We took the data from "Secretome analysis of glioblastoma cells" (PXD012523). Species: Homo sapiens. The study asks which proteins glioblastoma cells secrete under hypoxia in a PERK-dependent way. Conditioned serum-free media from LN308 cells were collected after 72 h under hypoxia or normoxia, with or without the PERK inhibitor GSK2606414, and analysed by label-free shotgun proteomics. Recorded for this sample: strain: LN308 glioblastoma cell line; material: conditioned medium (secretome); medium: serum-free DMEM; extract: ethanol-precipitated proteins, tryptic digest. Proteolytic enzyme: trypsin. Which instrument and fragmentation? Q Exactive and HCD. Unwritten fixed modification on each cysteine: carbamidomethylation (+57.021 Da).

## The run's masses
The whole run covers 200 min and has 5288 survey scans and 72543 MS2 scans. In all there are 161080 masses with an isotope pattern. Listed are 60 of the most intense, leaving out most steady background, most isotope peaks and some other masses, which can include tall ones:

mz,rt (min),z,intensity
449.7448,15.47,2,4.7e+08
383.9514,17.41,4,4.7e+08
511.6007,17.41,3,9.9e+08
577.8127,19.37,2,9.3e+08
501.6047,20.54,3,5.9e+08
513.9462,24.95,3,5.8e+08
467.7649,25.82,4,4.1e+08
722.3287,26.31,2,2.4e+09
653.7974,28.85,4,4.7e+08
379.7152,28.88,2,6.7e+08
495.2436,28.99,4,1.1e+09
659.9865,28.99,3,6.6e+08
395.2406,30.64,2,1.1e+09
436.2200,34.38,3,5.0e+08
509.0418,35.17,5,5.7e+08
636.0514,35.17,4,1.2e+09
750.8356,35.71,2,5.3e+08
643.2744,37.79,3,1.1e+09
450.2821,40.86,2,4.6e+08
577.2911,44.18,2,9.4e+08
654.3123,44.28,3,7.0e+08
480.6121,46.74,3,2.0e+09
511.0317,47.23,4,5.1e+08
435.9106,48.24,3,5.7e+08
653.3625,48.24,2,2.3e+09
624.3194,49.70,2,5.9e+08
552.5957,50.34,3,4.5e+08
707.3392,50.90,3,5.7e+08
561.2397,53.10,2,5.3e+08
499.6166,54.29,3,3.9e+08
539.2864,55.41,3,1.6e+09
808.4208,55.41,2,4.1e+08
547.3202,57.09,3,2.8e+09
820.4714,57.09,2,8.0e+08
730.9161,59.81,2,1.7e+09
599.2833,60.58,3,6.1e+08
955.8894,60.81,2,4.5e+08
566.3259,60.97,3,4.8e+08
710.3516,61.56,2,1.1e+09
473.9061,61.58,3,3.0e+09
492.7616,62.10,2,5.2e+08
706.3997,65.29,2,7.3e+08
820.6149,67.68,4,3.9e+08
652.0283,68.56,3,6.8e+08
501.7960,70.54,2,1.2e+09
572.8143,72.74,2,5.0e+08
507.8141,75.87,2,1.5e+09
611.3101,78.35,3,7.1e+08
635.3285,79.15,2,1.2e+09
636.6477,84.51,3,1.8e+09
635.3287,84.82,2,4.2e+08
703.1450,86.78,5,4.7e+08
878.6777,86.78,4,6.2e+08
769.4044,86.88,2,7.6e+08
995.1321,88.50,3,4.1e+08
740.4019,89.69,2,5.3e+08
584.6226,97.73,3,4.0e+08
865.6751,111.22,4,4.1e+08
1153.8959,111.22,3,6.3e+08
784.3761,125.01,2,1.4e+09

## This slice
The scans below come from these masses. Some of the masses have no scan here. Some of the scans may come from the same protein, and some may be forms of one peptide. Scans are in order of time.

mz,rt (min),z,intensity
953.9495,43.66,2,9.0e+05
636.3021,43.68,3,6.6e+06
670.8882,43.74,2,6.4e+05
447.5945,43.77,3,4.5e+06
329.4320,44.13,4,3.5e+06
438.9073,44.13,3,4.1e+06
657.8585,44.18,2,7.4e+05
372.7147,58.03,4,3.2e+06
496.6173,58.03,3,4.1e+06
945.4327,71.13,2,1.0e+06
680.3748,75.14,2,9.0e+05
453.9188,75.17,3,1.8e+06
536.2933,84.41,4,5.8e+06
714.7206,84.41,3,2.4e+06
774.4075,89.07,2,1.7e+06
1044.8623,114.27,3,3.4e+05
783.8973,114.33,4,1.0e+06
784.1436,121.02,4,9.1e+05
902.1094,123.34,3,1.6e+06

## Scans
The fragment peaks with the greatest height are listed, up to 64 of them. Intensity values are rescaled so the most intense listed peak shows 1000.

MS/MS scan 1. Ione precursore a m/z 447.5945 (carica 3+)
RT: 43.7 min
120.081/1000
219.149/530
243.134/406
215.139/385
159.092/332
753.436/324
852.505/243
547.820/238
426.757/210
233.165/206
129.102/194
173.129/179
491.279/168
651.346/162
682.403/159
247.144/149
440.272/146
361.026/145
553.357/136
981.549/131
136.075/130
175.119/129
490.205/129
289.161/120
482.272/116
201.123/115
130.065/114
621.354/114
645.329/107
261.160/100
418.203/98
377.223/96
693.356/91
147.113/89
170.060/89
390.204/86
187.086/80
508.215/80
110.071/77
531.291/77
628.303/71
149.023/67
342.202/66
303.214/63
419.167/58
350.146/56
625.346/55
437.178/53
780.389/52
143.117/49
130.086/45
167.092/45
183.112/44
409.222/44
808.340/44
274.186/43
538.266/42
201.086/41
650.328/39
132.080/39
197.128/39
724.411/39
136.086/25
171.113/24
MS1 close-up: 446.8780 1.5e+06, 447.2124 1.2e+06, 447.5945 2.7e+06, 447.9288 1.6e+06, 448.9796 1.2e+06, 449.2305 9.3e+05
Top hit: VFLEVAELHRK
Confidence: confident
From: Hedgehog-interacting protein (HHIP, Q96QV1)
Assigned peaks: 110.071 is imm(H); 120.081 is imm(F); 129.102 is y1-H2O; 130.086 is y1-NH3; 143.117 is int VA-CO; 147.113 is y1; 171.113 is int VA; 201.086 is int AE; 215.139 is int LE-CO; 219.149 is a2; 233.165 is int FL-CO; 243.134 is int LE; 247.144 is b2; 261.160 is int FL; 303.214 is y2; 342.202 is int LEV; 377.223 is y6(2+); 390.204 is int FLE; 426.757 is y7(2+); 440.272 is y3; 482.272 is y8-H2O(2+); 491.279 is y8(2+); 547.820 is y9(2+); 553.357 is y4; 621.354 is y10(2+); 682.403 is y5; 753.436 is y6; 852.505 is y7; 981.549 is y8

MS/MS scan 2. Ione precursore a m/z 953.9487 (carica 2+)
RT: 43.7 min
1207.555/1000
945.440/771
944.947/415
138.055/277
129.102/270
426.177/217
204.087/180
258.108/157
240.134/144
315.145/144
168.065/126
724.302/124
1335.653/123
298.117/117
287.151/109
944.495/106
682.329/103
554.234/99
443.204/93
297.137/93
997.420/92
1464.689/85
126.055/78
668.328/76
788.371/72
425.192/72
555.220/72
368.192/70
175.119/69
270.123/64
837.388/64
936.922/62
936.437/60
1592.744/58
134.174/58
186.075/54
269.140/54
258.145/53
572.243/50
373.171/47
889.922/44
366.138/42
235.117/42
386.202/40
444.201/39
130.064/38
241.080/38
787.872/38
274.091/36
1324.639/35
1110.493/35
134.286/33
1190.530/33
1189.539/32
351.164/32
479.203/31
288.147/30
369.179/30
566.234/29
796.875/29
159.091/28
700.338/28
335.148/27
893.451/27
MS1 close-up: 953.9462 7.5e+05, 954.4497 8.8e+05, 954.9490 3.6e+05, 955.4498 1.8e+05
Top hit: QWQEKPLCLGTSGSCR
Confidence: confident
From: Hedgehog-interacting protein (HHIP, Q96QV1)
Assigned peaks: 159.091 is imm(W); 175.119 is y1; 240.134 is int EK-H2O; 258.108 is int QE; 258.145 is int EK; 287.151 is a2; 297.137 is b2-H2O; 298.117 is b2-NH3; 315.145 is b2; 335.148 is y2; 368.192 is int QEK-H2O; 386.202 is int QEK; 425.192 is b3-H2O; 426.177 is b3-NH3; 443.204 is b3; 479.203 is y4; 554.234 is b4-H2O; 555.220 is b4-NH3; 566.234 is y5; 572.243 is b4; 668.328 is y12(2+); 682.329 is b5-H2O; 700.338 is b5; 724.302 is y7; 787.872 is y14-H2O(2+); 788.371 is y14-NH3(2+); 796.875 is y14(2+); 837.388 is y8; 889.922 is y15(2+); 893.451 is b7-NH3; 944.947 is prec-H2O(2+); 945.440 is prec-NH3(2+); 997.420 is y9; 1110.493 is y10; 1189.539 is y11-H2O; 1190.530 is y11-NH3; 1207.555 is y11; 1324.639 is b11-NH3; 1335.653 is y12; 1464.689 is y13; 1592.744 is y14

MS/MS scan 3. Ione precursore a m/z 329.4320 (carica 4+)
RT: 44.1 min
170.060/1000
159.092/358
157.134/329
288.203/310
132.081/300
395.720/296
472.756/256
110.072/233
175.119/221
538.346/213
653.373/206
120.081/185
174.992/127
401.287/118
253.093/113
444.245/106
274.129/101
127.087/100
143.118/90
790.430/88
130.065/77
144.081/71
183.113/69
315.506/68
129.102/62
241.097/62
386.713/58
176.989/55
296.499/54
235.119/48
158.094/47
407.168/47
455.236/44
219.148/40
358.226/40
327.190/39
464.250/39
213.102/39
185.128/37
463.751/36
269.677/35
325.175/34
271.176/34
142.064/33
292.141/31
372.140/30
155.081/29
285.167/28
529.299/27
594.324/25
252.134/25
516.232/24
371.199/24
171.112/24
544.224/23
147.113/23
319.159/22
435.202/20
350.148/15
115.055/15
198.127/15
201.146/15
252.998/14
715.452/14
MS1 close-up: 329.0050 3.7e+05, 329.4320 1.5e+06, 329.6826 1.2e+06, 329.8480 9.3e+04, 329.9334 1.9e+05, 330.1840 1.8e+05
Top hit: WAIGPHDHILR
Confidence: confident
From: Hedgehog-interacting protein (HHIP, Q96QV1)
Assigned peaks: 110.072 is imm(H); 127.087 is int GP-CO; 143.118 is int IG-CO; 155.081 is int GP; 157.134 is int AI-CO; 158.094 is y1-NH3; 159.092 is imm(W); 171.112 is int IG; 175.119 is y1; 185.128 is int AI; 201.146 is y3(2+); 235.119 is int PH; 253.093 is int HD; 269.677 is y4(2+); 271.176 is y2-NH3; 288.203 is y2; 292.141 is int GPH; 296.499 is y7(3+); 315.506 is y8(3+); 325.175 is prec-NH3(4+); 327.190 is y5(2+); 350.148 is int PHD; 386.713 is y6-H2O(2+); 395.720 is y6(2+); 401.287 is y3; 407.168 is int GPHD; 444.245 is y7(2+); 463.751 is y8-H2O(2+); 464.250 is y8-H2O(2+) iso1; 472.756 is y8(2+); 529.299 is y9(2+); 538.346 is y4; 653.373 is y5; 790.430 is y6

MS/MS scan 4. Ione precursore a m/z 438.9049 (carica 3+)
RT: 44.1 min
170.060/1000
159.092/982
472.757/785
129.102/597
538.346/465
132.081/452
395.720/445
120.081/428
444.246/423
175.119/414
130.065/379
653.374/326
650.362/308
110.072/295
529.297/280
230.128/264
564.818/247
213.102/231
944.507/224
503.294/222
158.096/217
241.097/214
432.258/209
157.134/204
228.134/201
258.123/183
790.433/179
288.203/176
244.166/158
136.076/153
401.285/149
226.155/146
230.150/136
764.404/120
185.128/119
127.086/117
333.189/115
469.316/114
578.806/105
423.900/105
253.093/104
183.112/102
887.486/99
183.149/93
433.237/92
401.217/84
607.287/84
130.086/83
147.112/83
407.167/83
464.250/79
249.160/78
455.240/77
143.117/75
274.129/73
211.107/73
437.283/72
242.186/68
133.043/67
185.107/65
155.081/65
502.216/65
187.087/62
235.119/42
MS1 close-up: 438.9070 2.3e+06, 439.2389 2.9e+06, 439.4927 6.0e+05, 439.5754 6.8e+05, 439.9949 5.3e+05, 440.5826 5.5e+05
Same neutral mass as scan 3, at another charge and at about the same time. Shared peaks include scan 3's y3, y4, y5, y6, y6(2+), y7(2+), y8(2+) and y9(2+).
Top hit: WAIGPHDHILR
Confidence: fairly confident
From: Hedgehog-interacting protein (HHIP, Q96QV1)
Assigned peaks: 110.072 is imm(H); 127.086 is int GP-CO; 155.081 is int GP; 157.134 is int AI-CO; 159.092 is imm(W); 175.119 is y1; 185.128 is int AI; 230.128 is a2; 235.119 is int PH; 253.093 is int HD; 258.123 is b2; 288.203 is y2; 395.720 is y6(2+); 401.285 is y3; 407.167 is int GPHD; 444.246 is y7(2+); 472.757 is y8(2+); 529.297 is y9(2+); 538.346 is y4; 564.818 is y10(2+); 653.374 is y5; 790.433 is y6; 887.486 is y7; 944.507 is y8

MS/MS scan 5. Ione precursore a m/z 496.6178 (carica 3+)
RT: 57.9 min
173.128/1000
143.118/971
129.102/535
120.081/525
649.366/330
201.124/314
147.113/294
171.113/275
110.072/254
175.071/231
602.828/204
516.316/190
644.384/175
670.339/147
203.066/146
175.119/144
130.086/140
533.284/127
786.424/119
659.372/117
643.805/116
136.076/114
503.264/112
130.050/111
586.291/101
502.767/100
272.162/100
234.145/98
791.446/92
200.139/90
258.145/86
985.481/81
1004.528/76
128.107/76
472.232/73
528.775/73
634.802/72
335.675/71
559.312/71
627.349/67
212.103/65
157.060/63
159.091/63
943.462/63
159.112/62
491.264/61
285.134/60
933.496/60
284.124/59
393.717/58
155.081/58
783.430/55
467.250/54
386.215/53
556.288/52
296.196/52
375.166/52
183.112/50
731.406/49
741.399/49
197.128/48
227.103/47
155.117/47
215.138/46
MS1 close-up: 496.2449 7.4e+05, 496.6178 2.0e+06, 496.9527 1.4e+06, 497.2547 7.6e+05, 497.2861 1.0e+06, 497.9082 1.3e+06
Top hit: GLLSLAFHPNYKK
Confidence: confident
From: Hedgehog-interacting protein (HHIP, Q96QV1)
Assigned peaks: 110.072 is imm(H); 120.081 is imm(F); 129.102 is y1-H2O; 130.086 is y1-NH3; 136.076 is imm(Y); 143.118 is a2; 147.113 is y1; 171.113 is b2; 173.128 is int LS-CO; 183.112 is int LS-H2O; 201.124 is int LS; 212.103 is int PN; 272.162 is int SLA; 285.134 is int FH; 375.166 is int PNY; 393.717 is y6(2+); 467.250 is y7(2+); 502.767 is y8(2+); 503.264 is int PNYK; 559.312 is y9(2+); 602.828 is y10(2+); 649.366 is y5; 659.372 is y11(2+); 786.424 is y6; 933.496 is y7; 1004.528 is y8

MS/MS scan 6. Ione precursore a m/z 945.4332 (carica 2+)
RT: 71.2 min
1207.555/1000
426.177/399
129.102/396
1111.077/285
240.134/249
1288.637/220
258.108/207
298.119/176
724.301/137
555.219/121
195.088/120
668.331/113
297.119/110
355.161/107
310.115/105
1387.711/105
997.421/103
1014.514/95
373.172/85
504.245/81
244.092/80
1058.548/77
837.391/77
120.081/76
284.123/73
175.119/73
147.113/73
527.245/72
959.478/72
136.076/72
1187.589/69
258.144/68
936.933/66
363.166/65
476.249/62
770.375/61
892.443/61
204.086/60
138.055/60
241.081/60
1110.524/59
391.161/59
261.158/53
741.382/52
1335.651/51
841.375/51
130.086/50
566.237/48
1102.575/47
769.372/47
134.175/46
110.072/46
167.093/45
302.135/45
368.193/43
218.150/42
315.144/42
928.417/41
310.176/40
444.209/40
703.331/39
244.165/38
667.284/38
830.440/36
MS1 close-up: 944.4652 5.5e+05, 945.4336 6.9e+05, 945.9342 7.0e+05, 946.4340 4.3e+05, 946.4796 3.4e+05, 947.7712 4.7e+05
Against scan 2, this peptide measures about 17.03 Da lighter. Shared peaks include that scan's y1, y5, y7, y8, y9, y11, y12 and y12(2+). Moved by the same mass: scan 2's b2 to 298.119, b3 to 426.177, b4 to 555.219.
Top hit: [Gln->pyro-Glu]-QWQEKPLCLGTSGSCR
Confidence: confident
From: Hedgehog-interacting protein (HHIP, Q96QV1)
Assigned peaks: 175.119 is y1; 298.119 is b2; 426.177 is b3; 527.245 is b8(2+); 555.219 is b4; 566.237 is y5; 667.284 is y6; 668.331 is y12(2+); 724.301 is y7; 837.391 is y8; 936.933 is prec-NH3(2+); 997.421 is y9; 1207.555 is y11; 1335.651 is y12

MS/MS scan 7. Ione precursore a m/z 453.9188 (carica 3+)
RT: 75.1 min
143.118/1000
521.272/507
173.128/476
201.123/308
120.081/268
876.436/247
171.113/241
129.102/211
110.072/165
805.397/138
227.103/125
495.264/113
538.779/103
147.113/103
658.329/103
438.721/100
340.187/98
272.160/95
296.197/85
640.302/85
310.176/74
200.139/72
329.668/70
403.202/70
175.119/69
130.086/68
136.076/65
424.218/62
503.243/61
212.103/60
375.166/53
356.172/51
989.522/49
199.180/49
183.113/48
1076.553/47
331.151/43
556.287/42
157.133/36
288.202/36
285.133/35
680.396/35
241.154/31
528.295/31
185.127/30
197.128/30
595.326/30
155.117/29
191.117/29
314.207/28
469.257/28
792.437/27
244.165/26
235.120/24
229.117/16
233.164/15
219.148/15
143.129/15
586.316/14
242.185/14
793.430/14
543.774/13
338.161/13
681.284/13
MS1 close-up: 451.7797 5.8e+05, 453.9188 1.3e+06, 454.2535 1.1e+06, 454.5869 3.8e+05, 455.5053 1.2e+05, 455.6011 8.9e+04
Compared with scan 5, this peptide measures about 128.10 Da lighter. Shared peaks include scan 5's b2 and y1. Moved by the same mass, divided by the ion's charge: scan 5's y5 to 521.272 (y4 here), y6 to 658.329 (y5 here), y6(2+) to 329.668 (y5(2+) here), y7 to 805.397 (y6 here), y7(2+) to 403.202 (y6(2+) here).
Top hit: GLLSLAFHPNYK
Confidence: confident
From: Hedgehog-interacting protein (HHIP, Q96QV1)
Assigned peaks: 110.072 is imm(H); 120.081 is imm(F); 129.102 is y1-H2O; 130.086 is y1-NH3; 136.076 is imm(Y); 143.118 is a2; 147.113 is y1; 157.133 is int LA-CO; 171.113 is b2; 173.128 is int LS-CO; 183.113 is int LS-H2O; 185.127 is int LA; 201.123 is int LS; 212.103 is int PN; 235.120 is int HP; 272.160 is int SLA; 285.133 is int FH; 296.197 is int LLS-H2O; 310.176 is y2; 314.207 is int LLS; 329.668 is y5(2+); 356.172 is int AFH; 375.166 is int PNY; 403.202 is y6(2+); 424.218 is y3; 438.721 is y7(2+); 469.257 is int LAFH; 495.264 is y8(2+); 521.272 is y4; 538.779 is y9(2+); 586.316 is y10-H2O(2+); 595.326 is y10(2+); 658.329 is y5; 805.397 is y6; 876.436 is y7; 989.522 is y8; 1076.553 is y9

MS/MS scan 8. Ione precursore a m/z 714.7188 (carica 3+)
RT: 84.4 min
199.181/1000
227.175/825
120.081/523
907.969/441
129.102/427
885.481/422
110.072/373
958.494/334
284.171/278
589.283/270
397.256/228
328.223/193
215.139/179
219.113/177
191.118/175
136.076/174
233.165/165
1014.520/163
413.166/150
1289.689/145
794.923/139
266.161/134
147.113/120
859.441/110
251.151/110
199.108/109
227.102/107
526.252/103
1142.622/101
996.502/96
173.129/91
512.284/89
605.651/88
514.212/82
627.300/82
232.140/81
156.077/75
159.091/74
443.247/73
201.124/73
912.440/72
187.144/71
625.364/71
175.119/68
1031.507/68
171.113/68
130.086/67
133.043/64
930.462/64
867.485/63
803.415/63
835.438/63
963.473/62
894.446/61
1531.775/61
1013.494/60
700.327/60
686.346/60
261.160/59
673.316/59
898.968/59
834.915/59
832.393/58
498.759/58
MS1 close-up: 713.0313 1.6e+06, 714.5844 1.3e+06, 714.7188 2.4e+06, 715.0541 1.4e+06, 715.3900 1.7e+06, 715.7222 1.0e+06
Top hit: ILTPEGEIFKEPYLDIHK
Confidence: confident
From: Hedgehog-interacting protein (HHIP, Q96QV1)
Assigned peaks: 110.072 is imm(H); 120.081 is imm(F); 129.102 is y1-H2O; 130.086 is y1-NH3; 136.076 is imm(Y); 147.113 is y1; 171.113 is int TP-CO; 187.144 is int LT-CO; 199.108 is int TP; 199.181 is a2; 215.139 is int LT; 227.102 is int PE; 227.175 is b2; 233.165 is int IF-CO; 251.151 is int IH; 261.160 is int IF; 266.161 is y2-H2O; 284.171 is y2; 328.223 is b3; 397.256 is y3; 413.166 is int PEGE; 443.247 is y7(2+); 498.759 is y8-H2O(2+); 512.284 is y4; 526.252 is int PEGEI; 605.651 is y15(3+); 625.364 is y5; 673.316 is int PEGEIF; 794.923 is y13(2+); 859.441 is y14(2+); 885.481 is y7; 898.968 is y15-H2O(2+); 907.969 is y15(2+); 958.494 is y16(2+); 1014.520 is y8; 1142.622 is y9; 1289.689 is y10

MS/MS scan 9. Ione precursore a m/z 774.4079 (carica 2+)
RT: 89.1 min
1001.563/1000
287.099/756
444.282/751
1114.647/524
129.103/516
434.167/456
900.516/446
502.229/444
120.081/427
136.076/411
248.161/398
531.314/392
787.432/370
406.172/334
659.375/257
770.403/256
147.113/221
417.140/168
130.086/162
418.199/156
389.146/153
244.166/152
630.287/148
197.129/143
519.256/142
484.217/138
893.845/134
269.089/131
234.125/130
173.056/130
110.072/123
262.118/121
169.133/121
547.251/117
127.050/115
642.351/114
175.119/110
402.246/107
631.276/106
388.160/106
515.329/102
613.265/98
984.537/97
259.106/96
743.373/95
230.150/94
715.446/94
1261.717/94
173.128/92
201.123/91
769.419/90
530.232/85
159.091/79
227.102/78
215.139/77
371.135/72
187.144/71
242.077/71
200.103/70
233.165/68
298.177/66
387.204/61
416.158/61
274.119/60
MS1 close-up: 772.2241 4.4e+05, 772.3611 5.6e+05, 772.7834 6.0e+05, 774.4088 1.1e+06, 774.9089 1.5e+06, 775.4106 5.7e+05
Top hit: N[Deamidated]GNFLTLQQSPVTK
Confidence: fairly confident
From: Hedgehog-interacting protein (HHIP, Q96QV1)
Assigned peaks: 120.081 is imm(F); 129.103 is y1-H2O; 130.086 is y1-NH3; 147.113 is y1; 169.133 is int PV-CO; 173.056 is b2; 173.128 is int VT-CO; 187.144 is int LT-CO; 197.129 is int PV; 201.123 is int VT; 215.139 is int LT; 230.150 is y2-H2O; 234.125 is int NF-CO; 248.161 is y2; 259.106 is a3; 262.118 is int NF; 269.089 is b3-H2O; 287.099 is b3; 298.177 is int PVT; 406.172 is a4; 416.158 is b4-H2O; 417.140 is b4-NH3; 434.167 is b4; 444.282 is y4; 519.256 is a5; 531.314 is y5; 547.251 is b5; 630.287 is b6-H2O; 631.276 is b6-NH3; 642.351 is y6-NH3; 659.375 is y6; 743.373 is b7-H2O; 769.419 is y7-H2O; 770.403 is y7-NH3; 787.432 is y7; 900.516 is y8; 984.537 is y9-NH3; 1001.563 is y9; 1114.647 is y10; 1261.717 is y11

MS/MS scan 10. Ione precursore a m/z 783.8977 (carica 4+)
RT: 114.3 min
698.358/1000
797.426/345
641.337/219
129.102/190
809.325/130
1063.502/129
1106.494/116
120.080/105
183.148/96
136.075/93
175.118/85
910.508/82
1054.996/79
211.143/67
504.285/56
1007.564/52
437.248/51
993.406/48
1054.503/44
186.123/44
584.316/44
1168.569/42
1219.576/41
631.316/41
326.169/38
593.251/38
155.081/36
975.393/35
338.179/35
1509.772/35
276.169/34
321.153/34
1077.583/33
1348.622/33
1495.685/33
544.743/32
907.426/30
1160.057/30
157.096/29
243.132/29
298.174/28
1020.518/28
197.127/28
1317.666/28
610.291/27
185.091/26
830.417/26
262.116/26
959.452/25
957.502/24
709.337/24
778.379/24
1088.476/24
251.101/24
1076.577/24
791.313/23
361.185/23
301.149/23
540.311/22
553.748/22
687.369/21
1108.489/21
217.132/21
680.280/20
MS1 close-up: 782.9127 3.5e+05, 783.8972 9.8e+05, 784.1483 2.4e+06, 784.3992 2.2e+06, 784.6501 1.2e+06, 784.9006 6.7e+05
Top hit: GKDYESEPSLLEFKPFSNGPLVGGFVYR
Confidence: confident
From: Hedgehog-interacting protein (HHIP, Q96QV1)
Assigned peaks: 120.080 is imm(F); 129.102 is int VG-CO; 136.075 is imm(Y); 155.081 is int GP; 157.096 is int VG; 175.118 is y1; 183.148 is int PL-CO; 185.091 is int PS; 186.123 is b2; 211.143 is int PL; 243.132 is int LE; 262.116 is int GGF; 276.169 is int FK; 298.174 is int PSL; 301.149 is b3; 321.153 is y2-NH3; 338.179 is y2; 361.185 is int VGGF; 437.248 is y3; 504.285 is y9(2+); 544.743 is b10-H2O(2+); 553.748 is b10(2+); 584.316 is y4; 593.251 is b5; 610.291 is b11(2+); 641.337 is y5; 680.280 is b6; 687.369 is int PSLLEF; 698.358 is y6; 709.337 is b19(3+); 791.313 is b7-H2O; 797.426 is y7; 809.325 is b7; 910.508 is y8; 957.502 is y17(2+); 975.393 is b9-H2O; 993.406 is b9; 1007.564 is y9; 1054.503 is b19-H2O(2+); 1054.996 is b19-NH3(2+); 1063.502 is b19(2+); 1088.476 is b10-H2O; 1106.494 is b10; 1160.057 is b21-NH3(2+); 1168.569 is b21(2+); 1219.576 is b11; 1348.622 is b12; 1495.685 is b13; 1509.772 is y14

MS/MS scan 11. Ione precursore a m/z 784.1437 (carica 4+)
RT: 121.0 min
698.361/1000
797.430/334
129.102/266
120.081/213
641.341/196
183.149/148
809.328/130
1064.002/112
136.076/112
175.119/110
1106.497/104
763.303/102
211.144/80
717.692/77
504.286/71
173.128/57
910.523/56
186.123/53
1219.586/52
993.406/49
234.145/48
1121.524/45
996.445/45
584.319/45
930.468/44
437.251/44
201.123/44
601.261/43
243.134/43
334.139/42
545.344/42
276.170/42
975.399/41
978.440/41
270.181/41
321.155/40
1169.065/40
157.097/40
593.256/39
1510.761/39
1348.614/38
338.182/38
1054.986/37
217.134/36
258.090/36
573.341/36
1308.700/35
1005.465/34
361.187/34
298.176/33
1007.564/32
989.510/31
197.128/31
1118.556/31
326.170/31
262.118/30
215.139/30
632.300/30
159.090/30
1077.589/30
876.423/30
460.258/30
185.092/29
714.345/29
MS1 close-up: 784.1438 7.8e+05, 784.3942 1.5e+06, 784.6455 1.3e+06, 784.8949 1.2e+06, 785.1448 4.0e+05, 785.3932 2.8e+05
Compared with scan 10, this peptide measures about 0.98 Da heavier. The peaks in common include that scan's y2, y3, y4, y5, y6, y7, y9 and y9(2+). Moved by the same mass, divided by the ion's charge: that scan's b19(2+) to 1064.002, b21(2+) to 1169.065, y14 to 1510.761.
Top hit: GKDYESEPSLLEFKPFSN[Deamidated]GPLVGGFVYR
Confidence: fairly confident
From: Hedgehog-interacting protein (HHIP, Q96QV1)
Assigned peaks: 120.081 is imm(F); 129.102 is int VG-CO; 136.076 is imm(Y); 157.097 is int VG; 173.128 is int SL-CO; 175.119 is y1; 183.149 is int PL-CO; 185.092 is int PS; 186.123 is b2; 201.123 is int SL; 211.144 is int PL; 215.139 is int LE-CO; 243.134 is int LE; 262.118 is int GGF; 270.181 is int LVG; 276.170 is int FK; 298.176 is int PSL; 321.155 is y2-NH3; 338.182 is y2; 361.187 is int VGGF; 437.251 is y3; 460.258 is int KPFS; 504.286 is y9(2+); 584.319 is y4; 593.256 is b5; 601.261 is int PFSN[Deamidated]GP; 641.341 is y5; 698.361 is y6; 797.430 is y7; 809.328 is b7; 975.399 is b9-H2O; 993.406 is b9; 1007.564 is y9; 1054.986 is b19-H2O(2+); 1064.002 is b19(2+); 1106.497 is b10; 1169.065 is b21(2+); 1219.586 is b11; 1348.614 is b12; 1510.761 is y14

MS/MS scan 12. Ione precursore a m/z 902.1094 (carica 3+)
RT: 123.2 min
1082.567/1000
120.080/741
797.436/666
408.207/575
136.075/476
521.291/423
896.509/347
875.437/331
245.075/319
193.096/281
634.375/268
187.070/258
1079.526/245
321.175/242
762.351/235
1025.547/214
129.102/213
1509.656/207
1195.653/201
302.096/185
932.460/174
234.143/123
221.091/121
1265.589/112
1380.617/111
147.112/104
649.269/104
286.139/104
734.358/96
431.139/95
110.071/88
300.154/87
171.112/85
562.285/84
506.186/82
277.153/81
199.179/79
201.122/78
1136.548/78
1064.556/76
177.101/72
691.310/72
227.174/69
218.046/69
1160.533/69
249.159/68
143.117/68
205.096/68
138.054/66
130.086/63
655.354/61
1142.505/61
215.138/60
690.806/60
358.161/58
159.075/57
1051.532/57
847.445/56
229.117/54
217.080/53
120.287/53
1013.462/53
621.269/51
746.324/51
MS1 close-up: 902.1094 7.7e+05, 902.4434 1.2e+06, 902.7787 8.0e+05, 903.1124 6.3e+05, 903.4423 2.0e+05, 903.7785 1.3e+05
Top hit: GYFSGHILGFGEDELGEVYILSSSK
Confidence: confident
From: Hedgehog-interacting protein (HHIP, Q96QV1)
Assigned peaks: 110.071 is imm(H); 120.080 is imm(F); 129.102 is y1-H2O; 130.086 is y1-NH3; 136.075 is imm(Y); 143.117 is int LG-CO; 147.112 is y1; 159.075 is int GE-CO; 171.112 is int LG; 177.101 is int GF-CO; 187.070 is int GE; 193.096 is a2; 199.179 is int IL-CO; 201.122 is int LS; 205.096 is int GF; 217.080 is int ED-CO; 221.091 is b2; 227.174 is int IL; 229.117 is int EV; 234.143 is y2; 245.075 is int ED; 249.159 is int YI-CO; 277.153 is int YI; 286.139 is int GEV; 300.154 is int ELG; 302.096 is int GED; 321.175 is y3; 358.161 is int DEL; 408.207 is y4; 431.139 is int GEDE; 521.291 is y5; 634.375 is y6; 649.269 is b6; 690.806 is b13(2+); 691.310 is b13(2+) iso1; 734.358 is a7; 746.324 is b14-H2O(2+); 762.351 is b7; 797.436 is y7; 847.445 is a8; 875.437 is b8; 896.509 is y8; 932.460 is b9; 1025.547 is y9; 1051.532 is a10; 1064.556 is y10-H2O; 1079.526 is b10; 1082.567 is y10; 1136.548 is b11; 1195.653 is y11; 1265.589 is b12; 1380.617 is b13; 1509.656 is b14

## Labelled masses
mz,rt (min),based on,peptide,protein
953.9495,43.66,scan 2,QWQEKPLCLGTSGSCR,HHIP
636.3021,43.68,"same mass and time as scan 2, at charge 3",QWQEKPLCLGTSGSCR,HHIP
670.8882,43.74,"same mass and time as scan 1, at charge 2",VFLEVAELHRK,HHIP
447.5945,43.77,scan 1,VFLEVAELHRK,HHIP
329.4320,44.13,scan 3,WAIGPHDHILR,HHIP
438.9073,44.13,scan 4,WAIGPHDHILR,HHIP
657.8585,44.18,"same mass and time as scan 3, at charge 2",WAIGPHDHILR,HHIP
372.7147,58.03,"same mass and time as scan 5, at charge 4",GLLSLAFHPNYKK,HHIP
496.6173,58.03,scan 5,GLLSLAFHPNYKK,HHIP
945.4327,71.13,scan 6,[Gln->pyro-Glu]-QWQEKPLCLGTSGSCR,HHIP
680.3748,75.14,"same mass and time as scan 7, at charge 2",GLLSLAFHPNYK,HHIP
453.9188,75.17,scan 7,GLLSLAFHPNYK,HHIP
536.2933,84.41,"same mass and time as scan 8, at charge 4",ILTPEGEIFKEPYLDIHK,HHIP
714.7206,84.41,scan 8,ILTPEGEIFKEPYLDIHK,HHIP
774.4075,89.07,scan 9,N[Deamidated]GNFLTLQQSPVTK,HHIP
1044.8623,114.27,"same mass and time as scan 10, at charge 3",GKDYESEPSLLEFKPFSNGPLVGGFVYR,HHIP
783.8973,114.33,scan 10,GKDYESEPSLLEFKPFSNGPLVGGFVYR,HHIP
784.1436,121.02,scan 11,GKDYESEPSLLEFKPFSN[Deamidated]GPLVGGFVYR,HHIP
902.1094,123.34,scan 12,GYFSGHILGFGEDELGEVYILSSSK,HHIP

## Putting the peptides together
- Scans 1, 2, 3, 4, 5, 6, 7, 8, 9, 10, 11 and 12: 9 peptides of Hedgehog-interacting protein (HHIP, Q96QV1). These scans cover residues 253-270, 283-295, 310-320, 341-351, 471-498 and 515-569 of its 700 residues.